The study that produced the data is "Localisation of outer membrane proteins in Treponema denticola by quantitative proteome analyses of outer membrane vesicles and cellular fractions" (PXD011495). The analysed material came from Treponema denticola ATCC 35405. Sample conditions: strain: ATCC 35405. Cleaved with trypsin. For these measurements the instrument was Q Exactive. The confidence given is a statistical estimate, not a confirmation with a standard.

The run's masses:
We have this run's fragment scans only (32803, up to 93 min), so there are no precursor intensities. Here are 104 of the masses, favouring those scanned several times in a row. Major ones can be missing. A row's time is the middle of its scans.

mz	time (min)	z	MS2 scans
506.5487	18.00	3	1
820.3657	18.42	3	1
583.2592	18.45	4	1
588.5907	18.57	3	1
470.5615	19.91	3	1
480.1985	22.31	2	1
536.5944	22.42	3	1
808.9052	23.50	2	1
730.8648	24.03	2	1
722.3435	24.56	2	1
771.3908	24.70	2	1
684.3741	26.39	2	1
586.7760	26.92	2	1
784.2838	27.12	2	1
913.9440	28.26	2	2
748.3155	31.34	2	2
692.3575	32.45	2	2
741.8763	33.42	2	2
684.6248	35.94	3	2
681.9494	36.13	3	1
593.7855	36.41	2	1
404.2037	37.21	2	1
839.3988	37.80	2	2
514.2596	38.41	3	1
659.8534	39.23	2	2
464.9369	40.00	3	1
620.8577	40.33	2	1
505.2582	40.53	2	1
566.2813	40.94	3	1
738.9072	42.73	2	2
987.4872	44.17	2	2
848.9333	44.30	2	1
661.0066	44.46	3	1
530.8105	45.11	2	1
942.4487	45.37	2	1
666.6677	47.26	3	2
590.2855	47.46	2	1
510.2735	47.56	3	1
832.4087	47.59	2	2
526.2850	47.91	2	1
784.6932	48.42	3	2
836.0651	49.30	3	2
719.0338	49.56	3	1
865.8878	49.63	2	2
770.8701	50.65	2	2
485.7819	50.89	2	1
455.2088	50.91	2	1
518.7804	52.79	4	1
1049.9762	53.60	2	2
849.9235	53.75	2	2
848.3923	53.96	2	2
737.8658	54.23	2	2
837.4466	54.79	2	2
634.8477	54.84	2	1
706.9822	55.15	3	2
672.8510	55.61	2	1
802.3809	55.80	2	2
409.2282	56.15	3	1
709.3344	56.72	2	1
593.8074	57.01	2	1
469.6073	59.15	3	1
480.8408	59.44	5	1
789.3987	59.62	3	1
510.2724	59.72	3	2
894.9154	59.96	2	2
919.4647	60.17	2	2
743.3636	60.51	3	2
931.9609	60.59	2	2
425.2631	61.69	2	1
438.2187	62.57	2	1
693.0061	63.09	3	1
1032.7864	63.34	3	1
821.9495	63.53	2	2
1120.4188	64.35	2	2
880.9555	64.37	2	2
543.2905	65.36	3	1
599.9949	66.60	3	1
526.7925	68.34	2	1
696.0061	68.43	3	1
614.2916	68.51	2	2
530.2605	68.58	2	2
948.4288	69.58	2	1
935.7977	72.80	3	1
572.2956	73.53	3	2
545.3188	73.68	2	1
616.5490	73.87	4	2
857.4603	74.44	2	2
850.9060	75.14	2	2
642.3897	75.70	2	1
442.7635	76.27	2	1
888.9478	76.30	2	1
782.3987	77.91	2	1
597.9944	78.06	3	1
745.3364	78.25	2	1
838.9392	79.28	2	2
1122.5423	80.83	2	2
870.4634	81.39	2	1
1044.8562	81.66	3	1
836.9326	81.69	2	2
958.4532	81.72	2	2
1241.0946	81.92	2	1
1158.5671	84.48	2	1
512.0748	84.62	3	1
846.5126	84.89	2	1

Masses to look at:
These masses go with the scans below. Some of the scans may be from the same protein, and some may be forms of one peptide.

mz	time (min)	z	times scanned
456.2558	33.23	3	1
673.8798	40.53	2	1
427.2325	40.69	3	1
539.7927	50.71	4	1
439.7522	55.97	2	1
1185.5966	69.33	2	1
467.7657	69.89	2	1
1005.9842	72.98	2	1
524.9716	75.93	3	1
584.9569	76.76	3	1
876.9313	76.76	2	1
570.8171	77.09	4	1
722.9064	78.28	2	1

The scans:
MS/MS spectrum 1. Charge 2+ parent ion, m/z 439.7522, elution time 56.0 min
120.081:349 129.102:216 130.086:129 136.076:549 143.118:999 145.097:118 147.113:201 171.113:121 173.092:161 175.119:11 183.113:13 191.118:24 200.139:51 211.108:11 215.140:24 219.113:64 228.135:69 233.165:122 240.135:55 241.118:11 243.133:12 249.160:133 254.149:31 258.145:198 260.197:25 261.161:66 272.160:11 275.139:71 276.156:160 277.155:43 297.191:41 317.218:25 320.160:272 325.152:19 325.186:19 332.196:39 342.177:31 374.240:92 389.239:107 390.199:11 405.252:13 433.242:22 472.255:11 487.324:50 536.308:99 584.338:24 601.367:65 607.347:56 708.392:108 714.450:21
What each peak is: y1+ +K = 147.11, y2+ +E = 276.16, y3+ +I = 389.24, y4+ +F = 536.31, y5+ +A = 607.35, y6+ +T = 708.39, b2+ +GI = 171.11, b3+ +T = 272.16, y1-H2O+ = 129.10, y1-NH3+ = 130.09, y2-H2O+ = 258.15, b3-H2O+ = 254.15, b4-H2O+ = 325.19, b5-H2O+ = 472.26, a2+ = 143.12, internal TA-CO = 145.10, internal TA = 173.09, internal AF-CO = 191.12, internal IT = 215.14, internal AF = 219.11, internal FI-CO = 233.17, internal IE = 243.13, internal FI = 261.16, internal TAF = 320.16, internal AFI = 332.20, internal ITAF = 433.24, imm. F = 120.08
What it could be:
#1 GITAFIEK (confident, 99%)

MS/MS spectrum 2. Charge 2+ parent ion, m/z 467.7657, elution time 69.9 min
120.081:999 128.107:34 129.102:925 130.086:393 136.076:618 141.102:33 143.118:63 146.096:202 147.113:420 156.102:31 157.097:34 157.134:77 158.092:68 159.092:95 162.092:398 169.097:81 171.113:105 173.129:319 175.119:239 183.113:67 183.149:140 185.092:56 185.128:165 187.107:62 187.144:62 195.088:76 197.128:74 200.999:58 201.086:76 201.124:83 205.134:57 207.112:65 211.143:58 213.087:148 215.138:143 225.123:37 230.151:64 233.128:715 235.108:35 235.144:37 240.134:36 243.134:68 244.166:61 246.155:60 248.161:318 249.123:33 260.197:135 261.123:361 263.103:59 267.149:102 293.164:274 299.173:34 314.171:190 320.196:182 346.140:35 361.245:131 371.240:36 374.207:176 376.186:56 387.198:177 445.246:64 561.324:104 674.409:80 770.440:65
What each peak is: y1+ +K = 147.11, y2+ +T = 248.16, y3+ +I = 361.25, y5+ +AE = 561.32, y6+ +L = 674.41, b2+ +[Delta:H(2)C(2)]-YA = 261.12, b3+ +L = 374.21, b4+ +A = 445.25, y1-H2O+ = 129.10, y1-NH3+ = 130.09, y2-H2O+ = 230.15, a1+ = 162.09, a2+ = 233.13, internal LAE = 314.17, imm. Y = 136.08
What it could be:
#1 [Delta:H(2)C(2)]-YALAEITK (probable, 90%)

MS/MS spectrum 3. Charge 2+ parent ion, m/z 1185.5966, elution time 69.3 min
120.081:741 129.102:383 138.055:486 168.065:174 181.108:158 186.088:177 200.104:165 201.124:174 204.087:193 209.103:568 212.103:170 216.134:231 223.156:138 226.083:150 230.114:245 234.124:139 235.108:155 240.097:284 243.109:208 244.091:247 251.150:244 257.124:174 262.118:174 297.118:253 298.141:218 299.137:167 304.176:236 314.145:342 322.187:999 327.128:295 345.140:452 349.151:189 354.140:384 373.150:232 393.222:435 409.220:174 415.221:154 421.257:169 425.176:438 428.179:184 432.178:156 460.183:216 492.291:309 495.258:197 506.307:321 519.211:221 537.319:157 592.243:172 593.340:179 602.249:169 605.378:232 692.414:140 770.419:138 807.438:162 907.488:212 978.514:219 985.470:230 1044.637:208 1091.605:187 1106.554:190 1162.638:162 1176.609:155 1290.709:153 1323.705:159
What each peak is: none
What it could be: none found

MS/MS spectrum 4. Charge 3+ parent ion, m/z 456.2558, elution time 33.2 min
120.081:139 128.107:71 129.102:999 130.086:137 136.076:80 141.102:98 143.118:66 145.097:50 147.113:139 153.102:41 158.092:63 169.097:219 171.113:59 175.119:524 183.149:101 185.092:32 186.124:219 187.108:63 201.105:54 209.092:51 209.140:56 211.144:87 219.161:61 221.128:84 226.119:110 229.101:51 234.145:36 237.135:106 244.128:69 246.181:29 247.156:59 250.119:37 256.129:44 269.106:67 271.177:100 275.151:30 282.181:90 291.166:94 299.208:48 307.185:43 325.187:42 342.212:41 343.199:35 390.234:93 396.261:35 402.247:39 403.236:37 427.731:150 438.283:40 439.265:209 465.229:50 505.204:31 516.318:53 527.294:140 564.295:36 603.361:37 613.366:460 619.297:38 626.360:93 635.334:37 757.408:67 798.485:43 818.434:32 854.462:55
What each peak is: y1+ +K = 147.11, y2+ +S = 234.15, y3+ +G = 291.17, y4+ +V = 390.23, y5+ +H = 527.29, y6+ +V = 626.36, y7+ +M = 757.41, y8+ +P = 854.46, y8++ = 427.73, b3+ +VDK = 343.20, y1-H2O+ = 129.10, y1-NH3+ = 130.09, b3-H2O+ = 325.19, a2+ = 187.11
What it could be:
#1 VDKVAPMVHVGSK (confident, 99%)

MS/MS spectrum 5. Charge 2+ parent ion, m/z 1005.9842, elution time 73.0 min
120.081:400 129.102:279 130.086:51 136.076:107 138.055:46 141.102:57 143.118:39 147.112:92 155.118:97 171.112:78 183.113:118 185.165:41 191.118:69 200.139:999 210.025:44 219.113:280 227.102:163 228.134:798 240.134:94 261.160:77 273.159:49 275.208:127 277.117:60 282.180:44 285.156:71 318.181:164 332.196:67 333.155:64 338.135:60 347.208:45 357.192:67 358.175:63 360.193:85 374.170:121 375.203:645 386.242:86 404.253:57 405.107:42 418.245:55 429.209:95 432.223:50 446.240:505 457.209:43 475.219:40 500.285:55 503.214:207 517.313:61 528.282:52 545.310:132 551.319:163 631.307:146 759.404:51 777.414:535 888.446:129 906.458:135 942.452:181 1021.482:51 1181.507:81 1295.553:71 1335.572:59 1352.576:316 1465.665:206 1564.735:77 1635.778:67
What each peak is: y1+ +K = 147.11, y2+ +K = 275.21, y3+ +E = 404.25, y4+ +F = 551.32, y6+ +PE = 777.41, y7+ +E = 906.46, y8+ +D = 1021.48, y9+ +C[Carbamidomethyl] = 1181.51, y10+ +N = 1295.55, y11+ +G = 1352.58, y12+ +L = 1465.67, y13+ +V = 1564.74, y14+ +A = 1635.78, b2+ +NI = 228.13, b3+ +F = 375.20, b4+ +A = 446.24, b5+ +V = 545.31, y1-H2O+ = 129.10, y1-NH3+ = 130.09, y3-H2O+ = 386.24, y6-H2O+ = 759.40, y7-H2O+ = 888.45, b3-H2O+ = 357.19, b3-NH3+ = 358.18, b4-NH3+ = 429.21, b5-NH3+ = 528.28, a2+ = 200.14, a3+ = 347.21, a4+ = 418.25, a5+ = 517.31, internal AV-CO = 143.12, internal AV = 171.11, internal FA-CO = 191.12, internal FA = 219.11, internal EP = 227.10, internal IF = 261.16, internal EF = 277.12, internal LGN = 285.16, internal FAV = 318.18, internal IFA = 332.20, internal PEF = 374.17, internal C[Carbamidomethyl]DE = 405.11, internal EPEF = 503.21, internal PEFEK = 631.31, imm. F = 120.08
What it could be:
#1 NIFAVLGNC[Carbamidomethyl]DEPEFEKK via the M+1 peak (confident, 99%)

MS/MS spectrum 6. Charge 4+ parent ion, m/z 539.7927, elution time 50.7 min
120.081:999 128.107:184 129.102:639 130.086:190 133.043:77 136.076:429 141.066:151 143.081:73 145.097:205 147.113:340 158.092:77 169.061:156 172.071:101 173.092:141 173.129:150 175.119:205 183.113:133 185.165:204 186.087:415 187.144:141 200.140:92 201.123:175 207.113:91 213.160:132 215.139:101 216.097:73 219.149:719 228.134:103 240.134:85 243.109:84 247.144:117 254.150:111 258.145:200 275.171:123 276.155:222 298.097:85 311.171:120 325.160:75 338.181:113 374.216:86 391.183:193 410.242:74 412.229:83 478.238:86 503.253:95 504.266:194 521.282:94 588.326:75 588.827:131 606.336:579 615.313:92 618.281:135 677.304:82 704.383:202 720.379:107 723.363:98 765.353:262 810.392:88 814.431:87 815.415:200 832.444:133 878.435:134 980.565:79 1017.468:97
What each peak is: y1+ +K = 147.11, y3+ +GA = 275.17, y4+ +H = 412.23, y6+ +PP = 606.34, y7+ +N = 720.38, y9+ +C[Carbamidomethyl]H = 1017.47, y11++ +LV = 615.31, b2+ +AN = 186.09, y1-H2O+ = 129.10, y1-NH3+ = 130.09, y2-H2O+ = 200.14, y2-NH3+ = 201.12, y3-NH3+ = 258.15, b2-NH3+ = 169.06, a2+ = 158.09, internal AGN = 243.11, imm. C(cam) = 133.04
What it could be:
#1 ANITAAGNLVLVC[Carbamidomethyl]HNPPHGAK via the M+2 peak (probable, 85%)

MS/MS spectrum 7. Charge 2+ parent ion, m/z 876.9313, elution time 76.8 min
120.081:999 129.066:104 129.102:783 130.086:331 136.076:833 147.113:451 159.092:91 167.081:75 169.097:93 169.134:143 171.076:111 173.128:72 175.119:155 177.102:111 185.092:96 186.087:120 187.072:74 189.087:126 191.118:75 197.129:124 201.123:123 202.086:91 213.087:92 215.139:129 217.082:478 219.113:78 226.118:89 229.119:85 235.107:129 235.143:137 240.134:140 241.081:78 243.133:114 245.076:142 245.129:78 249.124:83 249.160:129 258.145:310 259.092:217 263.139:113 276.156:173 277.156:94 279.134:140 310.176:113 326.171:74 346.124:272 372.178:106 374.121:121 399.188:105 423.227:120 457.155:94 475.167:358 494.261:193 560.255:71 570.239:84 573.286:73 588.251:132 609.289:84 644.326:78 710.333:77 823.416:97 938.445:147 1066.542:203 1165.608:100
What each peak is: y1+ +K = 147.11, y2+ +E = 276.16, y3+ +F = 423.23, y4+ +A = 494.26, y5+ +D = 609.29, y6+ +T = 710.33, y7+ +L = 823.42, y8+ +D = 938.45, y9+ +K = 1066.54, y10+ +V = 1165.61, b2+ +TD = 217.08, b3+ +E = 346.12, b4+ +E = 475.17, b5+ +L = 588.25, y1-H2O+ = 129.10, y1-NH3+ = 130.09, y2-H2O+ = 258.15, b4-H2O+ = 457.16, b5-H2O+ = 570.24, a2+ = 189.09, a5+ = 560.26, internal DA = 187.07, internal AF-CO = 191.12, internal LT-H2O = 197.13, internal DL-CO = 201.12, internal LT = 215.14, internal AF = 219.11, internal DL = 229.12, internal EE-H2O = 241.08, internal EL = 243.13, internal DE = 245.08, internal EE = 259.09, internal EEL = 372.18, internal DEE = 374.12, imm. F = 120.08
What it could be:
#1 TDEELVKDLTDAFEK (confident, 99%)

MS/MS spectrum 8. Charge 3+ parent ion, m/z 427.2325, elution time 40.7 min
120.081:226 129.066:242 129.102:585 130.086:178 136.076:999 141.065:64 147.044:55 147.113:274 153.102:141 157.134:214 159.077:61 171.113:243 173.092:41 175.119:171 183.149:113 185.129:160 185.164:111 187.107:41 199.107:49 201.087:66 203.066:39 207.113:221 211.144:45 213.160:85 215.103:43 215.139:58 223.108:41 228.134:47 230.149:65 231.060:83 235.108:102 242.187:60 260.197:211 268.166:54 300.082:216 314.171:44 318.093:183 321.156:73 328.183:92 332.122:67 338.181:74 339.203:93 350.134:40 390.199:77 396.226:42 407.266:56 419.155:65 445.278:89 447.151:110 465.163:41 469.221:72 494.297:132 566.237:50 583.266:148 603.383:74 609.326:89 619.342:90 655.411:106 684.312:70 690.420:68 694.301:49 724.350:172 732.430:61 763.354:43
What each peak is: y1+ +R = 175.12, y2+ +Y = 338.18, y3+ +M = 469.22, y4+ +N = 583.27, y5+ +T = 684.31, b2+ +LK = 242.19, y2-NH3+ = 321.16, y4-NH3+ = 566.24, y6-H2O+ = 763.35, imm. Y = 136.08
What it could be:
#1 LKVGTPTNMYR (probable, 90%)

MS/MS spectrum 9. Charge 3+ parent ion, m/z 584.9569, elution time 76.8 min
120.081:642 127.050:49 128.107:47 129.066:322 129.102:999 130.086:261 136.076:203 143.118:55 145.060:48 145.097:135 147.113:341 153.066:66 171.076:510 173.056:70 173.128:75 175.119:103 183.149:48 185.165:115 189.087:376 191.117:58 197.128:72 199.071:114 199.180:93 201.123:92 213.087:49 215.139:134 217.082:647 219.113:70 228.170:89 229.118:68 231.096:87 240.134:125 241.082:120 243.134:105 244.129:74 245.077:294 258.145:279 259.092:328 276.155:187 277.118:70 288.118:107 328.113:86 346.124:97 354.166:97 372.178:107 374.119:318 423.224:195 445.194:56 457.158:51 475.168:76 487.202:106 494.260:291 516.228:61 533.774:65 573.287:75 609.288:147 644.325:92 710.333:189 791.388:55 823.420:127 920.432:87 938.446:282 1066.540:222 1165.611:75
Same neutral mass as scan 7, in a different charge state and at about the same time. The peaks in common include that scan's y3+, y4+, y5+, y6+, y7+, y8+, y9+ and y10+.
What each peak is: y1+ +K = 147.11, y2+ +E = 276.16, y3+ +F = 423.22, y4+ +A = 494.26, y5+ +D = 609.29, y6+ +T = 710.33, y7+ +L = 823.42, y8+ +D = 938.45, y9+ +K = 1066.54, y9++ = 533.77, y10+ +V = 1165.61, b2+ +TD = 217.08, b3+ +E = 346.12, b4+ +E = 475.17, y1-H2O+ = 129.10, y1-NH3+ = 130.09, y2-H2O+ = 258.15, y8-H2O+ = 920.43, b2-H2O+ = 199.07, b3-H2O+ = 328.11, b4-H2O+ = 457.16, a2+ = 189.09, internal AF-CO = 191.12, internal LT-H2O = 197.13, internal DL-CO = 201.12, internal LT = 215.14, internal AF = 219.11, internal VK = 228.17, internal DL = 229.12, internal EE-CO = 231.10, internal EE-H2O = 241.08, internal EL = 243.13, internal KD = 244.13, internal DE = 245.08, internal EE = 259.09, internal FE = 277.12, internal TDA = 288.12, internal EEL-H2O = 354.17, internal EEL = 372.18, internal DEE = 374.12, internal DLTD = 445.19, internal DEEL = 487.20, imm. F = 120.08
What it could be:
#1 TDEELVKDLTDAFEK (confident, 99%)

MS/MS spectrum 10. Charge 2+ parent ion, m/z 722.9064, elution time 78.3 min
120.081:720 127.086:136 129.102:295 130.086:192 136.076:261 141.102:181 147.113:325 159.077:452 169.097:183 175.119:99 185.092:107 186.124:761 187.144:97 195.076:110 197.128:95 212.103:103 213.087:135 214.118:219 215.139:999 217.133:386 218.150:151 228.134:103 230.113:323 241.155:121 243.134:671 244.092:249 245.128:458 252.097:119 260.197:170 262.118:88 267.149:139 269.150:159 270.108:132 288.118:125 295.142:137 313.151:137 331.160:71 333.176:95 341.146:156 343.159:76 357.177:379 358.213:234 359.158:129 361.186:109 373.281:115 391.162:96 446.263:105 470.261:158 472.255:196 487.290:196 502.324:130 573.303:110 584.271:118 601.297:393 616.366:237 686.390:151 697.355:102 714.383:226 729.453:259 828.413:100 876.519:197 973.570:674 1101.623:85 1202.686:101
What each peak is: y1+ +K = 147.11, y2+ +L = 260.20, y3+ +L = 373.28, y4+ +E = 502.32, y5+ +N = 616.37, y6+ +L = 729.45, y7+ +F = 876.52, y8+ +P = 973.57, y8++ = 487.29, y10+ +GA = 1101.62, y11+ +T = 1202.69, b2+ +IE = 243.13, y1-H2O+ = 129.10, y1-NH3+ = 130.09, a2+ = 215.14, internal TGA-H2O = 212.10, internal TGA = 230.11, internal ETG-H2O = 270.11, internal ETG = 288.12, internal LNE = 357.18, internal PFL = 358.21, internal ETGA = 359.16, internal LNEL = 470.26, internal PFLN = 472.26, internal PFLNE = 601.30, internal PFLNEL = 714.38, imm. F = 120.08
What it could be:
#1 IETGAPFLNELLK (confident, 99%)

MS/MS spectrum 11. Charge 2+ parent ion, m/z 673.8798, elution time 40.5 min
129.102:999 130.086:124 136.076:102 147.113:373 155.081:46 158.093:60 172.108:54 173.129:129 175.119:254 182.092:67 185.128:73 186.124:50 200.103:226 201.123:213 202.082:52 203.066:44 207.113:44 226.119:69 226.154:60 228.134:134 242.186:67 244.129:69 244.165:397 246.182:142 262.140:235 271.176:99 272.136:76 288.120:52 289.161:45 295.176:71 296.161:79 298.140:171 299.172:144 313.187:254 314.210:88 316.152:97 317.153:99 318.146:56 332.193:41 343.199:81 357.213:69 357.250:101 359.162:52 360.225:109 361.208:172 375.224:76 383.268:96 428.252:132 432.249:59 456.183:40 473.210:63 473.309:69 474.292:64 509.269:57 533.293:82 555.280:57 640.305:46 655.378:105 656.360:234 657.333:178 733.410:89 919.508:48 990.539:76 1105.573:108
What each peak is: y1+ +K = 147.11, y2+ +V = 246.18, y3+ +E = 375.22, y4+ +G = 432.25, y5+ +T = 533.29, y7+ +SI = 733.41, y9+ +SV = 919.51, y10+ +A = 990.54, y11+ +D = 1105.57, b2+ +LK = 242.19, b3+ +D = 357.21, b4+ +A = 428.25, y1-H2O+ = 129.10, y1-NH3+ = 130.09
What it could be:
#1 LKDASVSITGEVK (confident, 99%)

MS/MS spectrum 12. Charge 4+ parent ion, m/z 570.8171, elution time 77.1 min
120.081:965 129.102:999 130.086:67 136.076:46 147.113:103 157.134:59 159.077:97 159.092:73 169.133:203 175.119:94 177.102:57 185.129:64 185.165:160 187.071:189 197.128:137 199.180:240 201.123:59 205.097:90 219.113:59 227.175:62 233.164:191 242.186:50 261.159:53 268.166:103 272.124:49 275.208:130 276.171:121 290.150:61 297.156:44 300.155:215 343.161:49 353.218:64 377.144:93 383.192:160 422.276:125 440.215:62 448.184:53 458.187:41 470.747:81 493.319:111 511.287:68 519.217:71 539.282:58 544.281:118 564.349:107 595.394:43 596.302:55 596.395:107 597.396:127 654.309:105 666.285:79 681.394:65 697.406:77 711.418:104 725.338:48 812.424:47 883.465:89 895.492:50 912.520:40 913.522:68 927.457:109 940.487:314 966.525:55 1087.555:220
What each peak is: y1+ +K = 147.11, y2+ +K = 275.21, y3+ +F = 422.28, y5+ +AA = 564.35, y6+ +F = 711.42, y8+ +GD = 883.47, y9+ +G = 940.49, y9++ = 470.75, y10+ +F = 1087.56, y10++ = 544.28, b2+ +IK = 242.19, b7+ = 681.39, b9+ +VD = 895.49, b10+ +A = 966.53, y1-H2O+ = 129.10, y1-NH3+ = 130.09, internal PVA = 268.17, internal DGV = 272.12, internal FAA = 290.15, internal DAL = 300.16, internal VADG = 343.16, internal FGGD = 377.14, internal PVAD = 383.19, internal PVADG = 440.22, internal PVADGV = 539.28, imm. F = 120.08
What it could be:
#1 IKPVADGVDALIFGGDFAAFKK via the M+1 peak (confident, 99%)

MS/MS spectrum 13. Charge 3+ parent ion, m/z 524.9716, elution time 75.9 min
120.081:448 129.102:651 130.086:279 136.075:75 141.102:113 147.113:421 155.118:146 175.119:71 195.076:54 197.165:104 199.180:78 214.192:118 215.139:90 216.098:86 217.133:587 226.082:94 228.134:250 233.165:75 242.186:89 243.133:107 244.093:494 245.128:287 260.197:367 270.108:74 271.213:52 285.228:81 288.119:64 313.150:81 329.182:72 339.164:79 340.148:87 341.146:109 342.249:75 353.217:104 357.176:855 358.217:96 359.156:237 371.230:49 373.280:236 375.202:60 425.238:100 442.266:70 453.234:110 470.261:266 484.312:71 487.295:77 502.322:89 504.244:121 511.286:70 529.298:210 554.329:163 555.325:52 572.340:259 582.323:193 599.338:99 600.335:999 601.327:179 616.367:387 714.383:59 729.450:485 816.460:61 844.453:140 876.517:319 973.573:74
Against scan 10, the neutral mass is about 128.09 Da heavier. Recurring here: scan 10's y1+, y2+, y3+, y4+, y5+, y6+, y7+ and y8+. Moved by the same mass: scan 10's b2+ to 371.23 (b3+ here).
What each peak is: y1+ +K = 147.11, y2+ +L = 260.20, y3+ +L = 373.28, y4+ +E = 502.32, y5+ +N = 616.37, y6+ +L = 729.45, y7+ +F = 876.52, y8+ +P = 973.57, b2+ +KI = 242.19, b3+ +E = 371.23, b5+ +TG = 529.30, b6+ +A = 600.34, b8+ +PF = 844.45, y1-H2O+ = 129.10, y1-NH3+ = 130.09, y4-H2O+ = 484.31, y5-NH3+ = 599.34, b3-H2O+ = 353.22, b5-H2O+ = 511.29, b6-H2O+ = 582.32, a2+ = 214.19, a6+ = 572.34, a8+ = 816.46, internal IE-CO = 215.14, internal NE-CO = 216.10, internal PF-CO = 217.13, internal NE-H2O = 226.08, internal LN = 228.13, internal IE = 243.13, internal NE = 244.09, internal PF = 245.13, internal ETG-H2O = 270.11, internal ETG = 288.12, internal LNE-H2O = 339.16, internal LNE = 357.18, internal ETGA = 359.16, internal FLN = 375.20, internal LNEL = 470.26, internal FLNE = 504.24, internal PFLNEL = 714.38, imm. F = 120.08
What it could be:
#1 KIETGAPFLNELLK (confident, 99%)

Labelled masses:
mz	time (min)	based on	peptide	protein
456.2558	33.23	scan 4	VDKVAPMVHVGSK	Serine/threonine protein phosphatase family protein (Q73JU7)
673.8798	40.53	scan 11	LKDASVSITGEVK	Serine/threonine protein phosphatase family protein (Q73JU7)
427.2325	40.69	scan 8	LKVGTPTNMYR	-
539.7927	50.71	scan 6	ANITAAGNLVLVC[Carbamidomethyl]HNPPHGAK via the M+2 peak	Serine/threonine protein phosphatase family protein (Q73JU7)
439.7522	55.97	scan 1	GITAFIEK	Serine/threonine protein phosphatase family protein (Q73JU7)
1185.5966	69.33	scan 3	unlabelled	-
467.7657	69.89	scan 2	[Delta:H(2)C(2)]-YALAEITK	Serine/threonine protein phosphatase family protein (Q73JU7)
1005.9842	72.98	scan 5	NIFAVLGNC[Carbamidomethyl]DEPEFEKK via the M+1 peak	Serine/threonine protein phosphatase family protein (Q73JU7)
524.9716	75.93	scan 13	KIETGAPFLNELLK	Serine/threonine protein phosphatase family protein (Q73JU7)
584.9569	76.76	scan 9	TDEELVKDLTDAFEK	Serine/threonine protein phosphatase family protein (Q73JU7)
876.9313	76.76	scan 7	TDEELVKDLTDAFEK	Serine/threonine protein phosphatase family protein (Q73JU7)
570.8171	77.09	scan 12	IKPVADGVDALIFGGDFAAFKK via the M+1 peak	Serine/threonine protein phosphatase family protein (Q73JU7)
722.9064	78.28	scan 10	IETGAPFLNELLK	Serine/threonine protein phosphatase family protein (Q73JU7)

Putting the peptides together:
- Scans 1, 2, 4, 5, 6, 7, 9, 10, 11, 12 and 13: 10 peptides of Serine/threonine protein phosphatase family protein (TDE_2514, Q73JU7). These scans cover residues 19-53, 57-86, 111-167 and 203-210 of its 225 residues.